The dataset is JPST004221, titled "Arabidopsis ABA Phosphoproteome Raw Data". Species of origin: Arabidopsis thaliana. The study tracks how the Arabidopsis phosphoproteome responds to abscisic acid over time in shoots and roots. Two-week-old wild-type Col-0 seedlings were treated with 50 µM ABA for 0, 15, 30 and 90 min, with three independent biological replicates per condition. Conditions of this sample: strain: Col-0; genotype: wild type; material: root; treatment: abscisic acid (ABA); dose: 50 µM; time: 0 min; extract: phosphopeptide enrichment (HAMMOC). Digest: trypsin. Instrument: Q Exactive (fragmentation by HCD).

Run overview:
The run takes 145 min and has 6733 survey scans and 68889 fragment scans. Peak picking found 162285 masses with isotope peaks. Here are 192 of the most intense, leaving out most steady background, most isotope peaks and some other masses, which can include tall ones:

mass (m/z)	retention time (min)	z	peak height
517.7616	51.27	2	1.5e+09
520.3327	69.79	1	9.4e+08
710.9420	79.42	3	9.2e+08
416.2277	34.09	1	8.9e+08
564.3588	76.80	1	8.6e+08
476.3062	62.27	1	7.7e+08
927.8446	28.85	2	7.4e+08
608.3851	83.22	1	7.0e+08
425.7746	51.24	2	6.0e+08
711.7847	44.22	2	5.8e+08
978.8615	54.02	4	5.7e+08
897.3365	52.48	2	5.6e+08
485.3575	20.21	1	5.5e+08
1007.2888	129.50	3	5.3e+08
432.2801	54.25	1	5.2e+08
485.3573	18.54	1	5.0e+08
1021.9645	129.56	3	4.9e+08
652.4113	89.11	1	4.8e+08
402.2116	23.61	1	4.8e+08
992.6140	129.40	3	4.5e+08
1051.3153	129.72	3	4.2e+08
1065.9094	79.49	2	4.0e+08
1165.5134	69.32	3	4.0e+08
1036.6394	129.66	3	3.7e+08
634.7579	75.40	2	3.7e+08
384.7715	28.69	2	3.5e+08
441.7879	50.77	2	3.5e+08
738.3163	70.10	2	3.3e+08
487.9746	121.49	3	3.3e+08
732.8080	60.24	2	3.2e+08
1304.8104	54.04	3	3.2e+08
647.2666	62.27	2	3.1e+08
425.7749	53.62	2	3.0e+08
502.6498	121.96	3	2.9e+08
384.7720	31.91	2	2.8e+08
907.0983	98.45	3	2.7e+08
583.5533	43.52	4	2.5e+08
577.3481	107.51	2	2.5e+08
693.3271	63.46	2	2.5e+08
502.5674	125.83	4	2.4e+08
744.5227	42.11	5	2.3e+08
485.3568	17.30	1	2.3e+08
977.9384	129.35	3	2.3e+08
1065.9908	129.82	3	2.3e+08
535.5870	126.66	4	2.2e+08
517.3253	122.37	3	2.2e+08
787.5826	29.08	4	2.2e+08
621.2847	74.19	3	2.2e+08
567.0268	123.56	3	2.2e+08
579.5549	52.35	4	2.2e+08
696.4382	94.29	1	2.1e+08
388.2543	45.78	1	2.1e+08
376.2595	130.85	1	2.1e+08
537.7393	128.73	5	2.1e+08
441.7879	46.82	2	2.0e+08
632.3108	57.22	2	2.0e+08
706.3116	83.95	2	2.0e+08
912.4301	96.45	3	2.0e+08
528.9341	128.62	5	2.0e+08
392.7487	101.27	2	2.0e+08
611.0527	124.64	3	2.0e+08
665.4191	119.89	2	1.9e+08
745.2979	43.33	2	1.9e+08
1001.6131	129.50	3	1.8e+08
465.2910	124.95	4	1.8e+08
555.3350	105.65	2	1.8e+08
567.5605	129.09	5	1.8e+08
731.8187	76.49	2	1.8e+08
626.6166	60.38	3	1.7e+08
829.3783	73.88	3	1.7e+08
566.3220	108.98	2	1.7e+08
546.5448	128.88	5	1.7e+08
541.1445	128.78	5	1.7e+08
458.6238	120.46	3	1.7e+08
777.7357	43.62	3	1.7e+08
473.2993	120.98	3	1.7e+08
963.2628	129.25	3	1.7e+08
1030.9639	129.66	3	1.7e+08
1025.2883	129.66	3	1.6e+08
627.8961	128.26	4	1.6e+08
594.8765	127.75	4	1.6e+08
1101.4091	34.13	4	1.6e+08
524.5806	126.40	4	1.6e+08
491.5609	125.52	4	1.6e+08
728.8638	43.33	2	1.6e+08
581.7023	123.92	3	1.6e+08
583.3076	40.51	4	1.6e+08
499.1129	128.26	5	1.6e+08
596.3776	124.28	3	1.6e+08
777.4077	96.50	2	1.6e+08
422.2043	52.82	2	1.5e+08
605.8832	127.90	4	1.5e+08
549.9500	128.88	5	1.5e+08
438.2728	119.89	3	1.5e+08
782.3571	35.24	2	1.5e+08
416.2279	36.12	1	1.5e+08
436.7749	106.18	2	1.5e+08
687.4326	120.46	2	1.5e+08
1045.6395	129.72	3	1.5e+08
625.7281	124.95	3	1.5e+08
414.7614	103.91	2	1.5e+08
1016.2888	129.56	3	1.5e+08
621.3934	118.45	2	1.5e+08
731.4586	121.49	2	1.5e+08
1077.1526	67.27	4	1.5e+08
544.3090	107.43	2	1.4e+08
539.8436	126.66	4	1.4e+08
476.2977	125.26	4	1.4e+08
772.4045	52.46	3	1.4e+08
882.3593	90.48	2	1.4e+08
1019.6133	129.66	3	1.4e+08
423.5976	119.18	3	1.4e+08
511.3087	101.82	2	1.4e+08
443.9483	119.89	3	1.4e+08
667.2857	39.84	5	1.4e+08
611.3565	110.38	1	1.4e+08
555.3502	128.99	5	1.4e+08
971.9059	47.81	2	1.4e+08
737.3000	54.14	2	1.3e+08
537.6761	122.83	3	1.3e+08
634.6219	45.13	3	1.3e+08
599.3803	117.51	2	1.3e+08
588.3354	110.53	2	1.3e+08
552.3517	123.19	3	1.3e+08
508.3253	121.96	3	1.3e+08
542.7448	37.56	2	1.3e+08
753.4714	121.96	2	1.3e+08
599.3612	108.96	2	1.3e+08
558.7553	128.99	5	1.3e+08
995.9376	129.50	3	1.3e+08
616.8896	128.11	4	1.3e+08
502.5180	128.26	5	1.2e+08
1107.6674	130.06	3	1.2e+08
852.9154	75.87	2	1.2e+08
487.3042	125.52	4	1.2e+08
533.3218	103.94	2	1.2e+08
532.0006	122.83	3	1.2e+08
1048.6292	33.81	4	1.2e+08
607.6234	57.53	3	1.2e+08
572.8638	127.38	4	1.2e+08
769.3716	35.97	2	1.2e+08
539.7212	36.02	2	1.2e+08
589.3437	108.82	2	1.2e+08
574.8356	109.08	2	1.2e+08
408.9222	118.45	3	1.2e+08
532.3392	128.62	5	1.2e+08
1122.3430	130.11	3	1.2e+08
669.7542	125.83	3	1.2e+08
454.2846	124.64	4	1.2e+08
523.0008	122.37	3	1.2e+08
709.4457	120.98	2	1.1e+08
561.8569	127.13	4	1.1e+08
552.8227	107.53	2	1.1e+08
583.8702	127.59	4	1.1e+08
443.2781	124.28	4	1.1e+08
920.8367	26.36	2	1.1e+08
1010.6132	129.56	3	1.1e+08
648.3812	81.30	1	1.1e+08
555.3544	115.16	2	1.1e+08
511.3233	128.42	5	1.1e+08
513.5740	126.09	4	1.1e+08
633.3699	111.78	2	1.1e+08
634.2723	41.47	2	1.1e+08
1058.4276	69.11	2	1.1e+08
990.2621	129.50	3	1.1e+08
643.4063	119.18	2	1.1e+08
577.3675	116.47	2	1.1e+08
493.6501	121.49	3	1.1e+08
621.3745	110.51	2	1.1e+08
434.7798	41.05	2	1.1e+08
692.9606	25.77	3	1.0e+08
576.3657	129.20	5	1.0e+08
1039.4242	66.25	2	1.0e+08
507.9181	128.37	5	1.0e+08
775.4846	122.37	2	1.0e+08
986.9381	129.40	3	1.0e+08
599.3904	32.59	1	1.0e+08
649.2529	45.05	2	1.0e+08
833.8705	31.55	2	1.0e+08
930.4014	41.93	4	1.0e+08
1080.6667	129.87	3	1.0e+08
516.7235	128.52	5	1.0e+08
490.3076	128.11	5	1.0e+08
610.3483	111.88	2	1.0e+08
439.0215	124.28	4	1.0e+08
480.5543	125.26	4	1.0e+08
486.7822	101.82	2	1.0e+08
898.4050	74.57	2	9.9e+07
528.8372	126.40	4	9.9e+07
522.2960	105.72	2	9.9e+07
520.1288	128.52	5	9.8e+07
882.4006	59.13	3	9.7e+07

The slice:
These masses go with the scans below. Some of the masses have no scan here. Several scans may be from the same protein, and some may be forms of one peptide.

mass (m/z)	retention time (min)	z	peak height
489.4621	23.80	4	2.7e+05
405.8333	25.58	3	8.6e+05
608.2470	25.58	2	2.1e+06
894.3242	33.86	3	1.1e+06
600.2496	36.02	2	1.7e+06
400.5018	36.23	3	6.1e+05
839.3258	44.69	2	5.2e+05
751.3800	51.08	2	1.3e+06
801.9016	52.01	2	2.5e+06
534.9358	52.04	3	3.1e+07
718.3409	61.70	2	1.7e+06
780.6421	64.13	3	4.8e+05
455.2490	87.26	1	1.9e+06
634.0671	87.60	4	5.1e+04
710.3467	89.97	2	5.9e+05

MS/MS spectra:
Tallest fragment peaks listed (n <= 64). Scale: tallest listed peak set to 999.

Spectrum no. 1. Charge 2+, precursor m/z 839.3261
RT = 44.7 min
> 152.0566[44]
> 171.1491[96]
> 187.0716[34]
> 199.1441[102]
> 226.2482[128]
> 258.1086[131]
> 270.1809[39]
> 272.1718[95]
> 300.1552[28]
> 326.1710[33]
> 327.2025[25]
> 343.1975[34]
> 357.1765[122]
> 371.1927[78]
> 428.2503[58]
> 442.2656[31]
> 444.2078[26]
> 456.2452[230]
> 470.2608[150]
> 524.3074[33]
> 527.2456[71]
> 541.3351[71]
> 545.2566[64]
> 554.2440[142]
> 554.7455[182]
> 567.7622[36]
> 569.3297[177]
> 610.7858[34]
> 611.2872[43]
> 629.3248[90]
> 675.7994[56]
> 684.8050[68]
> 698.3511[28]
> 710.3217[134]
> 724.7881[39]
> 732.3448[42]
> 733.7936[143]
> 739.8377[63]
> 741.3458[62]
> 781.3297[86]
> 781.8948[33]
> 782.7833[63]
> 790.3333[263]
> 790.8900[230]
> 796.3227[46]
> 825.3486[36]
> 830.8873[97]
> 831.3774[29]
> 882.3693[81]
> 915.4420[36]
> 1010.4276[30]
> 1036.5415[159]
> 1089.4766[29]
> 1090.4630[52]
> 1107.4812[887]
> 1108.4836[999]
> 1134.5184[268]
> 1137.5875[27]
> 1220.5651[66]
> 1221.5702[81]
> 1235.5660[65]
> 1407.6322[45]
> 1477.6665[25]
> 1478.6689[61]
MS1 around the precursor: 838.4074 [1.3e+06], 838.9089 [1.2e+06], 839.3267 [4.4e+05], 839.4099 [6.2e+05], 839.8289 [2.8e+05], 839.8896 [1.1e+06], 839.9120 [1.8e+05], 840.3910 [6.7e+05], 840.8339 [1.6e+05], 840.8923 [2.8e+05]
Ion assignments:
| m/z | ion |
|---|---|
| 272.17 | y2 +PR |
| 357.18 | b4 |
| 1108.48 | y9-H3PO4 |
| 554.75 | y9-H3PO4^2 |
| 790.33 | precursor-H3PO4^2 |
| 300.16 | int LDA |
Candidates: {"GLDADDYDIC[Carbamidomethyl]TS[Phospho]PR": "unlikely"}

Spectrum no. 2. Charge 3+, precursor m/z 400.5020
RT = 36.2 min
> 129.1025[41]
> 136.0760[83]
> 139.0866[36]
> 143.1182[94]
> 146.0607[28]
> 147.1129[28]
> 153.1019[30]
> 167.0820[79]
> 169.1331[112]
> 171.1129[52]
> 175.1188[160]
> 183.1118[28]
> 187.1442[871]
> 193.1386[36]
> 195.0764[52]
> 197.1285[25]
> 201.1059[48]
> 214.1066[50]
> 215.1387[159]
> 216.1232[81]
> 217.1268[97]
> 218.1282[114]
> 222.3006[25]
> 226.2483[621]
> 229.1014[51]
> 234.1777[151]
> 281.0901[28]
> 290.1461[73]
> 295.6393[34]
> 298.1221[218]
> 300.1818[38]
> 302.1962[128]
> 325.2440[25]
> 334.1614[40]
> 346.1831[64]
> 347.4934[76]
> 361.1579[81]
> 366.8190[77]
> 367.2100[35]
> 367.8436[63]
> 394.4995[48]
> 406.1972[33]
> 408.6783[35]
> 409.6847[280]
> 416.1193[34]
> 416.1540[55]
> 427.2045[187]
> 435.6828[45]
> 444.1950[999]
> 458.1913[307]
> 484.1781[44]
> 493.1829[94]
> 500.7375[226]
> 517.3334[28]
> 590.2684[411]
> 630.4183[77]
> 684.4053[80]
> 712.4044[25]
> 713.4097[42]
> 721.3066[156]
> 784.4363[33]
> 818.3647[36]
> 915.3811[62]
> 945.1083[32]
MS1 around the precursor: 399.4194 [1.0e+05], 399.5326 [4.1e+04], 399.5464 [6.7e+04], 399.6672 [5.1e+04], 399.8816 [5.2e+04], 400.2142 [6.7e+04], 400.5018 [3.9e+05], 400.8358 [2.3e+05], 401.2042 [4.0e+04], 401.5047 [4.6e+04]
Ion assignments:
| m/z | ion |
|---|---|
| 175.12 | y1 +R |
| 290.15 | y2 +D |
| 427.20 | y3 +H |
| 214.11 | y3^2 |
| 590.27 | y4 +Y |
| 295.64 | y4^2 |
| 721.31 | y5 +M |
| 361.16 | y5^2 |
| 818.36 | y6 +P |
| 409.68 | y6^2 |
| 493.18 | y7^2 +S[Phospho] |
| 366.82 | y8^3 +L |
| 215.14 | b2 +TL |
| 444.20 | y7-H3PO4^2 |
| 484.18 | y7-H2O^2 |
| 500.74 | y8-H3PO4^2 |
| 197.13 | b2-H2O |
| 187.14 | a2 |
| 367.84 | precursor-H3PO4^3 |
| 394.50 | precursor-H2O^3 |
| 201.11 | int PM-CO |
| 229.10 | int PM |
| 281.09 | int LS[Phospho] |
| 416.15 | int YHD |
| 136.08 | Imm-Y |
Candidates: {"TLS[Phospho]PMYHDR": "confident"}

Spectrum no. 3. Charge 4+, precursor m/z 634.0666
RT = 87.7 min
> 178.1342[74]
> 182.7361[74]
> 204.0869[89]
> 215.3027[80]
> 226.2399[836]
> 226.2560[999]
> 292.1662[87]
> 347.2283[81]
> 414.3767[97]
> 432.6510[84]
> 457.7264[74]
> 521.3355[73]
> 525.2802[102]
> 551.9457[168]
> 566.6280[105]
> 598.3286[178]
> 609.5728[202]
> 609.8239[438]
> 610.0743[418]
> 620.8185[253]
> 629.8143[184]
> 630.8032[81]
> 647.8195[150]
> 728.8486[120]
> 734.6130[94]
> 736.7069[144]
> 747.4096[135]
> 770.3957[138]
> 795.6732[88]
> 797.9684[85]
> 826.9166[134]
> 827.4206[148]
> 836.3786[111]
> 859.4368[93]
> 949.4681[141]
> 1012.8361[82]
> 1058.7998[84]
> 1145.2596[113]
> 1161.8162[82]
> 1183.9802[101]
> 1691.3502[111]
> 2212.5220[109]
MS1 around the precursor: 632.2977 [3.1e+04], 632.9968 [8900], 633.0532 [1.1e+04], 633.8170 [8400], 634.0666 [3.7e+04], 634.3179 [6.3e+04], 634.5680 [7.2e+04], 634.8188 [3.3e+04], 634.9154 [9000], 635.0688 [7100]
Ion assignments:
| m/z | ion |
|---|---|
| 347.23 | y3 +ISK |
| 836.38 | y7 |
| 949.47 | y8 +L |
| 620.82 | y10^2 +YK |
| 826.92 | y14^2 |
| 728.85 | b12^2 |
| 566.63 | b14^3 +KL |
| 598.33 | b11-H3PO4^2 |
| 609.57 | precursor-H3PO4^4 |
| 629.81 | precursor-NH3^4 |
| 609.82 | precursor-H3PO4^4 M+1 |
| 610.07 | precursor-H3PO4^4 M+2 |
| 827.42 | y14^2 M+1 |
Candidates: {"KVS[Phospho]FKPNPVTDYKLENMDISK": "probable"}

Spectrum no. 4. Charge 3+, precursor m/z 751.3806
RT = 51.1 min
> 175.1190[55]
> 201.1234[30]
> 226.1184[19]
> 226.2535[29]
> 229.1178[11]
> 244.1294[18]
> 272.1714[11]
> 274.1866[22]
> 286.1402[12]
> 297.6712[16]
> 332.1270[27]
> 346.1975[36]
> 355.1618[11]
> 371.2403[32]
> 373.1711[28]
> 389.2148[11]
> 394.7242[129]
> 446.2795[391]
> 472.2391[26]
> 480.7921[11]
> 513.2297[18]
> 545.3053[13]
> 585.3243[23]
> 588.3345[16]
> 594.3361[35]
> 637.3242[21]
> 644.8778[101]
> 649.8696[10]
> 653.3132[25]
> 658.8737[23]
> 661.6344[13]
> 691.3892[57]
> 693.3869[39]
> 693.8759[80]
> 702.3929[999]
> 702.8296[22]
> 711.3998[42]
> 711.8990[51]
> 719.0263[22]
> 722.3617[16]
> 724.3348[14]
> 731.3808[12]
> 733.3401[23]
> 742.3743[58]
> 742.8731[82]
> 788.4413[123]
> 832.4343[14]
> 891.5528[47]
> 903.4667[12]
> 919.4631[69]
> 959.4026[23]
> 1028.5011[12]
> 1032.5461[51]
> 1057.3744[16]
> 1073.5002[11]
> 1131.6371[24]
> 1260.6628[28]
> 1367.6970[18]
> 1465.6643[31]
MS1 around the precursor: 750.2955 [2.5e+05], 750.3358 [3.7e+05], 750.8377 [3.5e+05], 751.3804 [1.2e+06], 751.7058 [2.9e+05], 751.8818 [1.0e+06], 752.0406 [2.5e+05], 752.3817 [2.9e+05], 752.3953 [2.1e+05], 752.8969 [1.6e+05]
Ion assignments: no ion series assigned
Candidates: none found

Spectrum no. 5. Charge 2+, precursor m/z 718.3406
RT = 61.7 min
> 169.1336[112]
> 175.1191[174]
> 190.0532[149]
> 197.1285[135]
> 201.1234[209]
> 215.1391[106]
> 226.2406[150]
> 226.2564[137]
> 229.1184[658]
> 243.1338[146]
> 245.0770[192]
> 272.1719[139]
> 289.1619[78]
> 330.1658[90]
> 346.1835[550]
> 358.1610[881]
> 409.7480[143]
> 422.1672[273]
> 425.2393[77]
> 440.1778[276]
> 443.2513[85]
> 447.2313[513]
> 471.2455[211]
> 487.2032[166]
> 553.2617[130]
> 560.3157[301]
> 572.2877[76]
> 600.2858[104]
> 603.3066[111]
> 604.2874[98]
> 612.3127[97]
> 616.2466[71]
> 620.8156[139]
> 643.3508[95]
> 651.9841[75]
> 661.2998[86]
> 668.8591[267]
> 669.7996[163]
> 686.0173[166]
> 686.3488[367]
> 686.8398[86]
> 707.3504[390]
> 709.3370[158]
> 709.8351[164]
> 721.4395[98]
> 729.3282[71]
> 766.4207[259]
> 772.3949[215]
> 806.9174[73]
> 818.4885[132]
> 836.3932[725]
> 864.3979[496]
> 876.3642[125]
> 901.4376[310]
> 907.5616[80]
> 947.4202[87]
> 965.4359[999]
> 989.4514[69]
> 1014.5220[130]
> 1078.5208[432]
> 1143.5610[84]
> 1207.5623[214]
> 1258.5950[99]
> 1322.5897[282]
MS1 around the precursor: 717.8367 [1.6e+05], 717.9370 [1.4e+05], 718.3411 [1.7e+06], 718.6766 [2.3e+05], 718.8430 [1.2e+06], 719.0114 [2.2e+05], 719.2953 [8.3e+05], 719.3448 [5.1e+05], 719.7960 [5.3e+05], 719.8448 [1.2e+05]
Ion assignments:
| m/z | ion |
|---|---|
| 175.12 | y1 +R |
| 289.16 | y2 +N |
| 346.18 | y3 +G |
| 447.23 | y4 +T |
| 560.32 | y5 +L |
| 707.35 | y6 +M[Oxidation] |
| 836.39 | y7 +E |
| 965.44 | y8 +E |
| 1078.52 | y9 +L |
| 1207.56 | y10 +E |
| 604.29 | y10^2 |
| 1322.59 | y11 +D |
| 229.12 | b2 +ID |
| 358.16 | b3 +E |
| 471.25 | b4 +L |
| 600.29 | b5 +E |
| 729.33 | b6 +E |
| 876.36 | b7 +M[Oxidation] |
| 989.45 | b8 +L |
| 643.35 | y6-CH4SO |
| 772.39 | y7-CH4SO |
| 901.44 | y8-CH4SO |
| 947.42 | y8-H2O |
| 1014.52 | y9-CH4SO |
| 1143.56 | y10-CH4SO |
| 572.29 | y10-CH4SO^2 |
| 1258.60 | y11-CH4SO |
| 201.12 | a2 |
| 330.17 | a3 |
| 443.25 | a4 |
| 709.34 | precursor-H2O^2 |
| 197.13 | int LT-H2O |
| 215.14 | int LT |
| 243.13 | int EL |
| 245.08 | int DE |
| 487.20 | int DELE |
| 709.84 | precursor-H2O^2 M+1 |
Candidates: {"IDELEEM[Oxidation]LTGNR": "confident"}

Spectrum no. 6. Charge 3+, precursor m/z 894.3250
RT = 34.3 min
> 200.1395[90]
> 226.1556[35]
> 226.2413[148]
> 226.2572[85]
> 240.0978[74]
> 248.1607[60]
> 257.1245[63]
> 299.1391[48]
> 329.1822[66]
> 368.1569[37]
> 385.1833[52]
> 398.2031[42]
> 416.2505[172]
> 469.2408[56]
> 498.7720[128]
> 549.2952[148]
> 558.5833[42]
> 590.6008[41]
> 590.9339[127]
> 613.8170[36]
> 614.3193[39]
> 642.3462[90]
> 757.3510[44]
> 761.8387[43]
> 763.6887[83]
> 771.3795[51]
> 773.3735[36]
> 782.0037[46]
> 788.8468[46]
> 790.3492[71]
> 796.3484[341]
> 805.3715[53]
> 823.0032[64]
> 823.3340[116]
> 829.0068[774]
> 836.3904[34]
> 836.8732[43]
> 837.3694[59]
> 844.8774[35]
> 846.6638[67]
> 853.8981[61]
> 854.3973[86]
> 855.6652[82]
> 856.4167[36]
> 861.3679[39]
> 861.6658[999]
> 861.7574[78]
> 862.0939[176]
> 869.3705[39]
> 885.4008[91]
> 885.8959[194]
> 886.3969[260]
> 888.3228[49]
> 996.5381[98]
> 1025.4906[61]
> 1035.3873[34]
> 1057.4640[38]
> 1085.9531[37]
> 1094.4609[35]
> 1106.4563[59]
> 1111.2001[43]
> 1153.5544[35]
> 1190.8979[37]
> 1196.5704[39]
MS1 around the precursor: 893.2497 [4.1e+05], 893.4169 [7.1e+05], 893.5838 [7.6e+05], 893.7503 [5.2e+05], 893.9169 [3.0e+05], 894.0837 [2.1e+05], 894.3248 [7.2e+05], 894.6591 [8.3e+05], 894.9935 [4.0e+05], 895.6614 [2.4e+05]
Ion assignments: no ion series assigned
Candidates: unidentified

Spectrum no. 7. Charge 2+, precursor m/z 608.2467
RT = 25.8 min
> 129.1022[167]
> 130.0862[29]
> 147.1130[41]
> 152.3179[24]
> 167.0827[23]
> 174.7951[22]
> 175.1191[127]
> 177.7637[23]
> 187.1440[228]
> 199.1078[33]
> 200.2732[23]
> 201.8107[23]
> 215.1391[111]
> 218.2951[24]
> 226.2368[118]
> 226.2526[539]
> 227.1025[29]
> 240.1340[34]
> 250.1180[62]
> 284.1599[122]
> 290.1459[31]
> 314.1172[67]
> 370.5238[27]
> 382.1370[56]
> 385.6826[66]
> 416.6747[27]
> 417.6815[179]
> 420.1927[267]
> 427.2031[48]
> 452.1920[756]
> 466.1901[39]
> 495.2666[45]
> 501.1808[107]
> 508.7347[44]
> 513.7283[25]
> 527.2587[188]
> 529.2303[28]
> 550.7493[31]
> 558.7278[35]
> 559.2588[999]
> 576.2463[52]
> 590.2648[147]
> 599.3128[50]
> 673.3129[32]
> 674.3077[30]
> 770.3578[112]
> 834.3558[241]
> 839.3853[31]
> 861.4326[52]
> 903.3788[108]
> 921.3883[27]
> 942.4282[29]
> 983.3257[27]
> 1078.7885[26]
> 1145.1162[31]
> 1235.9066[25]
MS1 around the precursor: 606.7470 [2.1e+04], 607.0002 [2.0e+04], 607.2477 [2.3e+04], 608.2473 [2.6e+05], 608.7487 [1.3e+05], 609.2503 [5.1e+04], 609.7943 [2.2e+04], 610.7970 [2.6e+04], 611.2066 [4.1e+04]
Relative to scan 2, this peptide measures about 15.99 Da heavier. Shared peaks include that scan's b2, y1, y2, y3 and y4. Shifted by that mass, divided by the ion's charge: scan 2's y6 to 834.36, y6^2 to 417.68, y7^2 to 501.18.
Ion assignments:
| m/z | ion |
|---|---|
| 175.12 | y1 +R |
| 290.15 | y2 +D |
| 427.20 | y3 +H |
| 590.26 | y4 +Y |
| 834.36 | y6 +PM[Oxidation] |
| 417.68 | y6^2 |
| 501.18 | y7^2 +S[Phospho] |
| 215.14 | b2 +TL |
| 382.14 | b3 +S[Phospho] |
| 770.36 | y6-CH4SO |
| 385.68 | y6-CH4SO^2 |
| 903.38 | y7-H3PO4 |
| 452.19 | y7-H3PO4^2 |
| 508.73 | y8-H3PO4^2 |
| 284.16 | b3-H3PO4 |
| 187.14 | a2 |
| 559.26 | precursor-H3PO4^2 |
| 576.25 | precursor-CH4SO^2 |
Candidates: {"TLS[Phospho]PM[Oxidation]YHDR": "confident"}

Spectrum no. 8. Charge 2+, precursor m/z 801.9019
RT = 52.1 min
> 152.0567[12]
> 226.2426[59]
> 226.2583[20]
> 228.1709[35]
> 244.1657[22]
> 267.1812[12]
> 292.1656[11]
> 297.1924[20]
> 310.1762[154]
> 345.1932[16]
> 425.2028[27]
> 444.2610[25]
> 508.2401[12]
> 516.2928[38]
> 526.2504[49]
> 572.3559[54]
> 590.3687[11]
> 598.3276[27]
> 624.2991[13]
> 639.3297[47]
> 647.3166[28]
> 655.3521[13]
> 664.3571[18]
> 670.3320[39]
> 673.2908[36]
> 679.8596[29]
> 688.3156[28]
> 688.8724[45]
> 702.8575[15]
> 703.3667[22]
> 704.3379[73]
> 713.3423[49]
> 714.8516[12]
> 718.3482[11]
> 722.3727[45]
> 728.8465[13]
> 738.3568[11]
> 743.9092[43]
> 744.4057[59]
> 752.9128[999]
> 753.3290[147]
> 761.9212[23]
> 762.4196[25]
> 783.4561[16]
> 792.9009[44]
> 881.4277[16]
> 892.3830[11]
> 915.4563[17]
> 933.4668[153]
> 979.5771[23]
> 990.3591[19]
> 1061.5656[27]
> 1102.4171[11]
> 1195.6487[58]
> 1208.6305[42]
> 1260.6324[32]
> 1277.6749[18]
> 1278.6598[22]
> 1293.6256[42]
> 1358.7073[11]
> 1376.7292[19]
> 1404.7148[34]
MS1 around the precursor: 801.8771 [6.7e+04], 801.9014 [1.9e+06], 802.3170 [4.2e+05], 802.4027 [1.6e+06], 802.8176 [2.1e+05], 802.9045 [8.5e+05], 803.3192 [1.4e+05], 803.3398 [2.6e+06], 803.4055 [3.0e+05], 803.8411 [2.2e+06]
Ion assignments:
| m/z | ion |
|---|---|
| 310.18 | y2 +YK |
| 425.20 | y3 +D |
| 526.25 | y4 +T |
| 722.37 | y6 +PV |
| 933.47 | y8 +PN |
| 1061.57 | y9 +K |
| 1208.63 | y10 +F |
| 688.32 | y11^2 +S[Phospho] |
| 228.17 | b2 +KV |
| 670.33 | b5 +S[Phospho]FK |
| 881.43 | b7 +PN |
| 1293.63 | b11 |
| 647.32 | b11^2 |
| 728.85 | b12^2 +Y |
| 292.17 | y2-H2O |
| 508.24 | y4-H2O |
| 915.46 | y8-H2O |
| 639.33 | y11-H3PO4^2 |
| 1376.73 | y12-H3PO4 |
| 297.19 | b3-H3PO4 |
| 444.26 | b4-H3PO4 |
| 572.36 | b5-H3PO4 |
| 783.46 | b7-H3PO4 |
| 979.58 | b9-H3PO4 |
| 1195.65 | b11-H3PO4 |
| 598.33 | b11-H3PO4^2 |
| 1358.71 | b12-H3PO4 |
| 679.86 | b12-H3PO4^2 |
| 752.91 | precursor-H3PO4^2 |
| 792.90 | precursor-H2O^2 |
| 624.30 | int PNPVTD |
Candidates: {"KVS[Phospho]FKPNPVTDYK": "confident"}

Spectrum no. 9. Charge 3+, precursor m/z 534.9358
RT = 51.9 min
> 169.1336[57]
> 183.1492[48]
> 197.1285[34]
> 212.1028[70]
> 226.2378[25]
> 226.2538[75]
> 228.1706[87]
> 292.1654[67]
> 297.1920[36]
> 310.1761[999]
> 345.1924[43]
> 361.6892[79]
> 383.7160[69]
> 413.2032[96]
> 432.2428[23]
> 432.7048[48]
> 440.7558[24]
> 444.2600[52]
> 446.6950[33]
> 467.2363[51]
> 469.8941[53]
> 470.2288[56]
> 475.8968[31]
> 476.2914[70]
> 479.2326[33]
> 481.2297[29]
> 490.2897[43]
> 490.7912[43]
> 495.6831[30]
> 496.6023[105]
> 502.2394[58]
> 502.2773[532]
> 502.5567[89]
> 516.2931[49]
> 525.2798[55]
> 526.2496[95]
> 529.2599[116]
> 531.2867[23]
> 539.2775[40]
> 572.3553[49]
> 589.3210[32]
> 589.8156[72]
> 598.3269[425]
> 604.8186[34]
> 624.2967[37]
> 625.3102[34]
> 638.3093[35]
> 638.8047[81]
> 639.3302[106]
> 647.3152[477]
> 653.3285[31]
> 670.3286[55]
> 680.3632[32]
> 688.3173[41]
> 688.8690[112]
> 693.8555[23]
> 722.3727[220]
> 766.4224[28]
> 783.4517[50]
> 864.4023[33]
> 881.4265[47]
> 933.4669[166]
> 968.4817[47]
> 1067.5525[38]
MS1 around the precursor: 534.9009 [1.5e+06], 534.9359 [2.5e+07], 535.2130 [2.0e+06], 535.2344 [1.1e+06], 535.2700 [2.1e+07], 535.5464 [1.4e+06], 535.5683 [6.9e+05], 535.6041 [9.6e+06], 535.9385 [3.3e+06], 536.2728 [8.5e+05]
Same neutral mass as scan 8, at another charge and at about the same time. Shared peaks include that scan's b5, b7, b11^2, y2, y4, y6, y8 and y11^2.
Ion assignments:
| m/z | ion |
|---|---|
| 310.18 | y2 +YK |
| 526.25 | y4 +TD |
| 722.37 | y6 +PV |
| 361.69 | y6^2 |
| 933.47 | y8 +PN |
| 467.24 | y8^2 |
| 531.29 | y9^2 +K |
| 604.82 | y10^2 +F |
| 688.32 | y11^2 +S[Phospho] |
| 228.17 | b2 +KV |
| 670.33 | b5 +S[Phospho]FK |
| 881.43 | b7 +PN |
| 539.28 | b9^2 +PV |
| 647.32 | b11^2 +TD |
| 292.17 | y2-H2O |
| 639.33 | y11-H3PO4^2 |
| 688.87 | y12-H3PO4^2 |
| 297.19 | b3-H3PO4 |
| 444.26 | b4-H3PO4 |
| 572.36 | b5-H3PO4 |
| 783.45 | b7-H3PO4 |
| 864.40 | b7-NH3 |
| 432.70 | b7-NH3^2 |
| 440.76 | b8-H3PO4^2 |
| 481.23 | b8-NH3^2 |
| 490.29 | b9-H3PO4^2 |
| 598.33 | b11-H3PO4^2 |
| 638.31 | b11-H2O^2 |
| 638.80 | b11-NH3^2 |
| 502.28 | precursor-H3PO4^3 |
| 529.26 | precursor-NH3^3 |
| 169.13 | int PV-CO |
| 197.13 | int PV |
| 212.10 | int PN |
| 413.20 | int PVTD |
| 624.30 | int PNPVTD |
| 490.79 | b9-H3PO4^2 M+1 |
Candidates: {"KVS[Phospho]FKPNPVTDYK": "confident"}

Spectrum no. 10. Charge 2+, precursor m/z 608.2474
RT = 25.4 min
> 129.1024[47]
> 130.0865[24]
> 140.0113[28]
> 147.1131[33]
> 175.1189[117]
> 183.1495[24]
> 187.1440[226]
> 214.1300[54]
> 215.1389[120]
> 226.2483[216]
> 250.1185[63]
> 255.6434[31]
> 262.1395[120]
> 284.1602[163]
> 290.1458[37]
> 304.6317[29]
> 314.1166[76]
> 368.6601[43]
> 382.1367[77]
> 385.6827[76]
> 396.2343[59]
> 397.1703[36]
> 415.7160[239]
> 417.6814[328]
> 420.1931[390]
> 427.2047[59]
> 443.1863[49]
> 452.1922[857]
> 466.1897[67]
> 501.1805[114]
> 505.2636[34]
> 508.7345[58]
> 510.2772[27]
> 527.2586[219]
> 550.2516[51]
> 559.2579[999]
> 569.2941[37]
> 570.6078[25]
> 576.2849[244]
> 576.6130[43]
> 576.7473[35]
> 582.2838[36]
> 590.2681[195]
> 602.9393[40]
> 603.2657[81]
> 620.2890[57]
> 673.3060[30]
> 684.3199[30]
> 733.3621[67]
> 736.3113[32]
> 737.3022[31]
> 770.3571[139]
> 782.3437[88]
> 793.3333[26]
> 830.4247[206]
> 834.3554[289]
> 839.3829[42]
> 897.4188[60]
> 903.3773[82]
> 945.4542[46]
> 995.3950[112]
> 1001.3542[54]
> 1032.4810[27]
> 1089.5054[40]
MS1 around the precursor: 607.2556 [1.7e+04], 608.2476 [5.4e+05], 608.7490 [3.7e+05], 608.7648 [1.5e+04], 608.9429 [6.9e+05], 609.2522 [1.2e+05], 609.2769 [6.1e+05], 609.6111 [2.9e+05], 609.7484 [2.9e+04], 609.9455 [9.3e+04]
Same precursor as scan 7 and at about the same time. Recurring here: scan 7's b3, y1, y2, y3, y4, y6, y6^2 and y7^2.
Ion assignments:
| m/z | ion |
|---|---|
| 175.12 | y1 +R |
| 290.15 | y2 +D |
| 427.20 | y3 +H |
| 590.27 | y4 +Y |
| 737.30 | y5 +M[Oxidation] |
| 834.36 | y6 +P |
| 417.68 | y6^2 |
| 1001.35 | y7 +S[Phospho] |
| 501.18 | y7^2 |
| 215.14 | b2 +TL |
| 382.14 | b3 +S[Phospho] |
| 673.31 | y5-CH4SO |
| 770.36 | y6-CH4SO |
| 385.68 | y6-CH4SO^2 |
| 903.38 | y7-H3PO4 |
| 452.19 | y7-H3PO4^2 |
| 508.73 | y8-H3PO4^2 |
| 284.16 | b3-H3PO4 |
| 187.14 | a2 |
| 559.26 | precursor-H3PO4^2 |
Candidates: {"TLS[Phospho]PM[Oxidation]YHDR": "confident"}

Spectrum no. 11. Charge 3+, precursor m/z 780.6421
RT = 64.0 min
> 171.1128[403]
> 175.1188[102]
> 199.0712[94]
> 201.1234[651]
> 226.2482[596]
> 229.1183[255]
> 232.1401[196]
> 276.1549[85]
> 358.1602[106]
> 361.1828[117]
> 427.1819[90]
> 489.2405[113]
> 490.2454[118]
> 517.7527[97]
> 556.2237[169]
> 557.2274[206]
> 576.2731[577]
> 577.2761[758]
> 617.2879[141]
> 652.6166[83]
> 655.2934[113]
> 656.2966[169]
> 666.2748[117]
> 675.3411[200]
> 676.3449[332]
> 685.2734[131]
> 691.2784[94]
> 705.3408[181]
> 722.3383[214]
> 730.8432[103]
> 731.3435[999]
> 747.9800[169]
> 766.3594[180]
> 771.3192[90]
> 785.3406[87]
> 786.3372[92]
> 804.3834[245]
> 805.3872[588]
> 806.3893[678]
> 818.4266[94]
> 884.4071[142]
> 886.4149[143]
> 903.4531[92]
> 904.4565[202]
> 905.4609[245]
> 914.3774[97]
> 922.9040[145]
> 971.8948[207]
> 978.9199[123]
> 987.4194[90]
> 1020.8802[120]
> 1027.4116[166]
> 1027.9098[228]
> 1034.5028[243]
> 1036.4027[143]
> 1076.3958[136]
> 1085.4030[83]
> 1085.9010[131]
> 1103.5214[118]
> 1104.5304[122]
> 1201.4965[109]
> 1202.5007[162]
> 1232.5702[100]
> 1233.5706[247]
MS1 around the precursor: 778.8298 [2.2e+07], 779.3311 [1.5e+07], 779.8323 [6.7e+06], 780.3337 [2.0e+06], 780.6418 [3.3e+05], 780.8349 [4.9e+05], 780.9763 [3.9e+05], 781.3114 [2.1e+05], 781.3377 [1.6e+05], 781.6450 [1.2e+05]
Ion assignments:
| m/z | ion |
|---|---|
| 276.15 | y2 +EK |
| 705.34 | y6 |
| 818.43 | y7 +I |
| 1034.50 | y9 +SE |
| 517.75 | y9^2 |
| 1020.88 | y17^2 |
| 1085.40 | y18^2 +E |
| 171.11 | b2 +GI |
| 730.84 | y13-H3PO4^2 |
| 771.32 | y13-NH3^2 |
| 766.36 | y14-H3PO4^2 |
| 914.38 | y16-H3PO4^2 |
| 971.89 | y17-H3PO4^2 |
| 1076.40 | y18-H2O^2 |
| 747.98 | precursor-H3PO4^3 |
| 1085.90 | y18^2 M+1 |
Candidates: {"GIEDS[Phospho]EAS[Phospho]EEVSEIGDKEEK": "probable"}

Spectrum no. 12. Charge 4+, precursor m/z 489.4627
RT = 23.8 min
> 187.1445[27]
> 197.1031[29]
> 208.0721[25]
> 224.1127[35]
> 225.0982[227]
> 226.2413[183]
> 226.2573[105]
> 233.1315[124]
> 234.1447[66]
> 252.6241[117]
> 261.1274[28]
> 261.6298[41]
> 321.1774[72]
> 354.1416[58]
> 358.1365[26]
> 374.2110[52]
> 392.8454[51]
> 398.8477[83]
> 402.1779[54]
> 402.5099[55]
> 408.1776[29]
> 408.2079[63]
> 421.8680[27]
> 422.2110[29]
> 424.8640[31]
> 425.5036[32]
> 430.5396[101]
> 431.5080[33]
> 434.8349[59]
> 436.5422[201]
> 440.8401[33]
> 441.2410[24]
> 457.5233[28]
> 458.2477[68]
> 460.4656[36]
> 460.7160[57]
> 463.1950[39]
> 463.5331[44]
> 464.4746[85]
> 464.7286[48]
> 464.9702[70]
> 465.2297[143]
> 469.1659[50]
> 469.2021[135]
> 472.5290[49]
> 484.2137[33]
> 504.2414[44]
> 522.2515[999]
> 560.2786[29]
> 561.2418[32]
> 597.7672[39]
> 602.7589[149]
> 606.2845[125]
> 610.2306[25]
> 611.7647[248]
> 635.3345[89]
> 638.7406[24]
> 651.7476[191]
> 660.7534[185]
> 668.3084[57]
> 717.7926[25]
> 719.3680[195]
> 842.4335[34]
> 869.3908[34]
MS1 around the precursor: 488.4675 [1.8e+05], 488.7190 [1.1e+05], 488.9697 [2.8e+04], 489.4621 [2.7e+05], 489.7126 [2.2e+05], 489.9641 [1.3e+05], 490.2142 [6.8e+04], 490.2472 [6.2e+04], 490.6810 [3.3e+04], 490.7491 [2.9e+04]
Ion assignments:
| m/z | ion |
|---|---|
| 234.14 | y2 +SK |
| 321.18 | y3 +S |
| 408.21 | y4 +S |
| 465.23 | y5 +G |
| 522.25 | y6 +G |
| 261.63 | y6^2 |
| 635.33 | y7 +I |
| 225.10 | b2 +SH |
| 354.14 | b3 +E |
| 469.17 | b4 +N[Deamidated] |
| 358.14 | b10^3 |
| 610.23 | b11^2 +F |
| 660.75 | b12^2 +T |
| 440.84 | b12^3 |
| 224.11 | y5-H2O^2 |
| 504.24 | y6-H2O |
| 252.62 | y6-H2O^2 |
| 561.24 | b11-H3PO4^2 |
| 611.76 | b12-H3PO4^2 |
| 651.75 | b12-H2O^2 |
| 668.31 | b13-H3PO4^2 |
| 197.10 | a2 |
| 464.97 | precursor-H3PO4^4 |
Candidates: {"SHEN[Deamidated]GGS[Phospho]HKGFTIGGSSSK": "probable"}

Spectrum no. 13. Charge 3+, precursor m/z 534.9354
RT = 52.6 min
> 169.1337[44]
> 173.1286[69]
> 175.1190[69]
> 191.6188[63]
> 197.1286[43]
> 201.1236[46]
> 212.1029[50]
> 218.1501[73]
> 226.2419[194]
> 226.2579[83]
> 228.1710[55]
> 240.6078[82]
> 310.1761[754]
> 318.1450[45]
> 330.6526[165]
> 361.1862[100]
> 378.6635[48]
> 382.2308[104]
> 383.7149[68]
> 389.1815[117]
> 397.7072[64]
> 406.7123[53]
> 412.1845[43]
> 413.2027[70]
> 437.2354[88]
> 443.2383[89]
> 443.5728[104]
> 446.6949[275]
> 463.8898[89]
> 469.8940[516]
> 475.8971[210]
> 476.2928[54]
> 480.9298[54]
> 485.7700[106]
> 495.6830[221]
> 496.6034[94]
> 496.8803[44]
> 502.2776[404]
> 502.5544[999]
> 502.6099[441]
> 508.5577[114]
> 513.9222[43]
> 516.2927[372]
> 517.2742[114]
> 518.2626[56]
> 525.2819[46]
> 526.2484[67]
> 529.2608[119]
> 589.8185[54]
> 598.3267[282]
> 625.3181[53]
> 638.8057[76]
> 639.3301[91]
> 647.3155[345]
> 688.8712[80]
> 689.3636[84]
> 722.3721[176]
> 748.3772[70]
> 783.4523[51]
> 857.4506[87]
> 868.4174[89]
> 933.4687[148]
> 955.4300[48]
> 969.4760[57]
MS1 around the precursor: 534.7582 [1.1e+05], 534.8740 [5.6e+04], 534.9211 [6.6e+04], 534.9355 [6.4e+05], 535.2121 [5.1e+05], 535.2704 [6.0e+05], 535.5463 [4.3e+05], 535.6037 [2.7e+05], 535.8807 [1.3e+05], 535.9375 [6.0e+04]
The same precursor as scan 9. Recurring here: that scan's b2, b11^2, y2, y4, y6 and y8.
Ion assignments:
| m/z | ion |
|---|---|
| 310.18 | y2 +YK |
| 526.25 | y4 +TD |
| 625.32 | y5 +V |
| 722.37 | y6 +P |
| 933.47 | y8 +PN |
| 228.17 | b2 +KV |
| 647.32 | b11^2 |
| 639.33 | y11-H3PO4^2 |
| 783.45 | b7-H3PO4 |
| 598.33 | b11-H3PO4^2 |
| 638.81 | b11-NH3^2 |
| 502.28 | precursor-H3PO4^3 |
| 529.26 | precursor-NH3^3 |
| 413.20 | int PVTD |
| 502.61 | precursor-H3PO4^3 M+1 |
Candidates: {"KVS[Phospho]FKPNPVTDYK": "confident"}

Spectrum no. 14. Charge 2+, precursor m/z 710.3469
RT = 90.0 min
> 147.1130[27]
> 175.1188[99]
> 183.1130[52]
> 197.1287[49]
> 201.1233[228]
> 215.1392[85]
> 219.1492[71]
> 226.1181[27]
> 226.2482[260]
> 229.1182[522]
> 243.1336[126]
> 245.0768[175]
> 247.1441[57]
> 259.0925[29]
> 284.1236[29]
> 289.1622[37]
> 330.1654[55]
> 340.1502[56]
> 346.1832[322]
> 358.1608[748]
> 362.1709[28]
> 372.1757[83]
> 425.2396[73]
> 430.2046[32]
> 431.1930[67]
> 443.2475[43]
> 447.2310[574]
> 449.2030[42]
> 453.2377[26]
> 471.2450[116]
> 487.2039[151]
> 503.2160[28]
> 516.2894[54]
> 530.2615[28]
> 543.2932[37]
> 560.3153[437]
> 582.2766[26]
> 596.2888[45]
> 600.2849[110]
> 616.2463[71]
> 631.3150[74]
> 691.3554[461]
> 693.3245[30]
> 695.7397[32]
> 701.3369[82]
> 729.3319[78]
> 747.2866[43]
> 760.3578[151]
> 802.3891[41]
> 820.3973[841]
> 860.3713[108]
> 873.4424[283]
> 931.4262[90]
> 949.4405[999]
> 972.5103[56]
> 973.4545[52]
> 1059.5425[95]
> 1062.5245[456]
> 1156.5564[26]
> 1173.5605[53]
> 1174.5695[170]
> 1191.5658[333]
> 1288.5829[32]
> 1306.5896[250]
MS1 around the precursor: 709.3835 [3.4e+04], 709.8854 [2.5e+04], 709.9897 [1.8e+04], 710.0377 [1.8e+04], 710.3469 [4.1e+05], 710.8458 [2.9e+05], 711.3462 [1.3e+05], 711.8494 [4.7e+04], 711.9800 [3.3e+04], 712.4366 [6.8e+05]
Relative to scan 5, this peptide measures about 15.99 Da lighter. Shared peaks include that scan's b4, b5, b6, y1, y2, y3, y4 and y5. Moved by the same mass: scan 5's b7 to 860.37, b8 to 973.45, y6 to 691.36, y7 to 820.40, y8 to 949.44.
Ion assignments:
| m/z | ion |
|---|---|
| 175.12 | y1 +R |
| 289.16 | y2 +N |
| 346.18 | y3 +G |
| 447.23 | y4 +T |
| 560.32 | y5 +L |
| 691.36 | y6 +M |
| 820.40 | y7 +E |
| 949.44 | y8 +E |
| 1062.52 | y9 +L |
| 1191.57 | y10 +E |
| 596.29 | y10^2 |
| 1306.59 | y11 +D |
| 229.12 | b2 +ID |
| 358.16 | b3 +E |
| 471.25 | b4 +L |
| 600.28 | b5 +E |
| 729.33 | b6 +E |
| 860.37 | b7 +M |
| 973.45 | b8 +L |
| 430.20 | y4-NH3 |
| 543.29 | y5-NH3 |
| 802.39 | y7-H2O |
| 931.43 | y8-H2O |
| 1173.56 | y10-H2O |
| 1288.58 | y11-H2O |
| 340.15 | b3-H2O |
| 453.24 | b4-H2O |
| 582.28 | b5-H2O |
| 201.12 | a2 |
| 330.17 | a3 |
| 443.25 | a4 |
| 701.34 | precursor-H2O^2 |
| 197.13 | int LT-H2O |
| 215.14 | int LT |
| 243.13 | int EL |
| 245.08 | int DE |
| 259.09 | int EE |
| 372.18 | int ELE |
| 487.20 | int DELE |
| 503.22 | int LEEM |
Candidates: {"IDELEEMLTGNR": "confident"}
Likely interfering peptide: VFDSVLEDLNNR, 2+, precursor 710.86. Ions: b2 247.14, b3 362.17, b4 449.20, y4 516.29, y5 631.32, y6 760.36, y7 873.44, y8 972.51, y9 1059.54, y10 1174.57

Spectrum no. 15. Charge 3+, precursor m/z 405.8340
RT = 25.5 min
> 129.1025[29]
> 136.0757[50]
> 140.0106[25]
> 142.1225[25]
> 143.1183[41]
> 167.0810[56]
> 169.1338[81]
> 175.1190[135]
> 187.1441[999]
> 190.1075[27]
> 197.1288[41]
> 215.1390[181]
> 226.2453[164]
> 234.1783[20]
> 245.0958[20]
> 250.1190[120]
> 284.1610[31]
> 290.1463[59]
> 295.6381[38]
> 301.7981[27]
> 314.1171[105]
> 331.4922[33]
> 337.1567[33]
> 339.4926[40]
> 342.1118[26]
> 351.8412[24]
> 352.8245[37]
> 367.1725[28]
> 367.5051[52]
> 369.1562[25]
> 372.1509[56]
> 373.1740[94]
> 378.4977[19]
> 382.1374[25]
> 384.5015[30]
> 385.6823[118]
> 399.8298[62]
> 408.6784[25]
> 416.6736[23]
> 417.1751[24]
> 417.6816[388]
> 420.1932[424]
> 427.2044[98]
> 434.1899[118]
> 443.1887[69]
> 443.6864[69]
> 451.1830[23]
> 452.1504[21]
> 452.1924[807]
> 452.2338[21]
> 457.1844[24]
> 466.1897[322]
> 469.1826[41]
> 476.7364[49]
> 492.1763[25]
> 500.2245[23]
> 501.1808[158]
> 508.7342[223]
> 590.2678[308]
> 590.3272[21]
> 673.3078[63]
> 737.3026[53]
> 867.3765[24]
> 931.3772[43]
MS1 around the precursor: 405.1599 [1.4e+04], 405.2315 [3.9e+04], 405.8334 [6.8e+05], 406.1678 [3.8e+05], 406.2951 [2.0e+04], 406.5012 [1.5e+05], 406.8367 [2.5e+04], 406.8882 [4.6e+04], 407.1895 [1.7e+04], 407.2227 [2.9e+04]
The same neutral mass as scan 10, at another charge and at about the same time. Shared peaks include scan 10's b3, y1, y2, y3, y4, y5, y6^2 and y7^2.
Ion assignments:
| m/z | ion |
|---|---|
| 175.12 | y1 +R |
| 290.15 | y2 +D |
| 427.20 | y3 +H |
| 590.27 | y4 +Y |
| 295.64 | y4^2 |
| 737.30 | y5 +M[Oxidation] |
| 369.16 | y5^2 |
| 417.68 | y6^2 +P |
| 501.18 | y7^2 +S[Phospho] |
| 372.15 | y8^3 +L |
| 215.14 | b2 +TL |
| 382.14 | b3 +S[Phospho] |
| 673.31 | y5-CH4SO |
| 337.16 | y5-CH4SO^2 |
| 385.68 | y6-CH4SO^2 |
| 408.68 | y6-H2O^2 |
| 452.19 | y7-H3PO4^2 |
| 469.18 | y7-CH4SO^2 |
| 492.18 | y7-H2O^2 |
| 508.73 | y8-H3PO4^2 |
| 197.13 | b2-H2O |
| 284.16 | b3-H3PO4 |
| 187.14 | a2 |
| 373.17 | precursor-H3PO4^3 |
| 384.50 | precursor-CH4SO^3 |
| 399.83 | precursor-H2O^3 |
| 245.10 | int PM[Oxidation] |
| 136.08 | Imm-Y |
Candidates: {"TLS[Phospho]PM[Oxidation]YHDR": "confident"}

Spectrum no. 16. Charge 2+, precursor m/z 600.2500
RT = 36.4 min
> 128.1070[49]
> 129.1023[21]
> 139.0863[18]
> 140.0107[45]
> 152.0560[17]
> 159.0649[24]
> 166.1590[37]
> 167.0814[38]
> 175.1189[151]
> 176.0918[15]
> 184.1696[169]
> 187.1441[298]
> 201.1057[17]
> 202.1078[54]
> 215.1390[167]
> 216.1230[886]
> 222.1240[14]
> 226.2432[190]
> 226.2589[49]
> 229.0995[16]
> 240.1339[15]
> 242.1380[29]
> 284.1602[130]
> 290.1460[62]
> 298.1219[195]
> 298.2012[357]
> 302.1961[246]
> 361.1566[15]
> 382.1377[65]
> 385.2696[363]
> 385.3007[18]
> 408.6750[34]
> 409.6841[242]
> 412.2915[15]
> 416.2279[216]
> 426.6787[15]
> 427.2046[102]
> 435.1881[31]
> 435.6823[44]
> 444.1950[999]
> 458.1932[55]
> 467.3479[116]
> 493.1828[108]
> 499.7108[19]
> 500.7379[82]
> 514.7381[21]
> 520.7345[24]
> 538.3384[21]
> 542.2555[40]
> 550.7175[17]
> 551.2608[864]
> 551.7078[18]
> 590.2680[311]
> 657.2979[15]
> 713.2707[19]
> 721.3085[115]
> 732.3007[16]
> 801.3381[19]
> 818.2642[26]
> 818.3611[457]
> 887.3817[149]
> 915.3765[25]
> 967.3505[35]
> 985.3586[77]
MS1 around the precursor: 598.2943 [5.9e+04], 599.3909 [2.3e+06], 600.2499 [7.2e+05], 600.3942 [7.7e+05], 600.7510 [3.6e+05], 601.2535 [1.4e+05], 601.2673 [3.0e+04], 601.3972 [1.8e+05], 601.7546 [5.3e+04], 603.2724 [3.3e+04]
The same neutral mass as scan 2, in a different charge state and at about the same time. The peaks in common include that scan's y2, y3, y4, y5, y5^2, y6, y6^2 and y7^2.
Ion assignments:
| m/z | ion |
|---|---|
| 175.12 | y1 +R |
| 290.15 | y2 +D |
| 427.20 | y3 +H |
| 590.27 | y4 +Y |
| 721.31 | y5 +M |
| 361.16 | y5^2 |
| 818.36 | y6 +P |
| 409.68 | y6^2 |
| 985.36 | y7 +S[Phospho] |
| 493.18 | y7^2 |
| 215.14 | b2 +TL |
| 382.14 | b3 +S[Phospho] |
| 801.34 | y6-NH3 |
| 887.38 | y7-H3PO4 |
| 967.35 | y7-H2O |
| 444.20 | y7-H3PO4^2 |
| 500.74 | y8-H3PO4^2 |
| 284.16 | b3-H3PO4 |
| 187.14 | a2 |
| 551.26 | precursor-H3PO4^2 |
| 201.11 | int PM-CO |
| 229.10 | int PM |
Candidates: {"TLS[Phospho]PMYHDR": "confident"}

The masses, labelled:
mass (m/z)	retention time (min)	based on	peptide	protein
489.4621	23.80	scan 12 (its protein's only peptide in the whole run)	SHEN[Deamidated]GGS[Phospho]HKGFTIGGSSSK	IRX9H (rests on one peptide)
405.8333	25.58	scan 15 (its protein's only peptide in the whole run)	TLS[Phospho]PM[Oxidation]YHDR	IRX9H (rests on one peptide)
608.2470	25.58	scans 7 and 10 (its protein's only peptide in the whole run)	TLS[Phospho]PM[Oxidation]YHDR	IRX9H (rests on one peptide)
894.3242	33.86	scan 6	unassigned	-
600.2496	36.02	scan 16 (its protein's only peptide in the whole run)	TLS[Phospho]PMYHDR	IRX9H (rests on one peptide)
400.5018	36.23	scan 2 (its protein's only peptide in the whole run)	TLS[Phospho]PMYHDR	IRX9H (rests on one peptide)
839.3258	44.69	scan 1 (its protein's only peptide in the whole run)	GLDADDYDIC[Carbamidomethyl]TS[Phospho]PR (only a guess)	Uncharacterized protein (A0A5S9X2S9), if the peptide is right (rests on one peptide)
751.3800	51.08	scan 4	unassigned	-
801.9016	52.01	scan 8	KVS[Phospho]FKPNPVTDYK	T21E18.2
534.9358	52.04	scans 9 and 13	KVS[Phospho]FKPNPVTDYK	T21E18.2
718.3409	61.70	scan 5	IDELEEM[Oxidation]LTGNR	NAD7
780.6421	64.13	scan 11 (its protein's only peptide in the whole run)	GIEDS[Phospho]EAS[Phospho]EEVSEIGDKEEK	CRM domain-containing protein (A0A654FWU6) (rests on one peptide)
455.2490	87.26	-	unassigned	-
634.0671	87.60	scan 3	KVS[Phospho]FKPNPVTDYKLENMDISK	T21E18.2
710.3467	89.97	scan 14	IDELEEMLTGNR	NAD7

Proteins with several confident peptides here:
- Scans 2, 7, 10, 12, 15 and 16: 2 peptides of Probable beta-1,4-xylosyltransferase IRX9H (IRX9H, Q9SXC4). These scans cover residues 7-34 of its 394 residues.
- Scans 3, 8, 9 and 13: 2 peptides of T21E18.2 protein (T21E18.2, Q9LNE9). These scans cover residues 242-262 of its 1628 residues.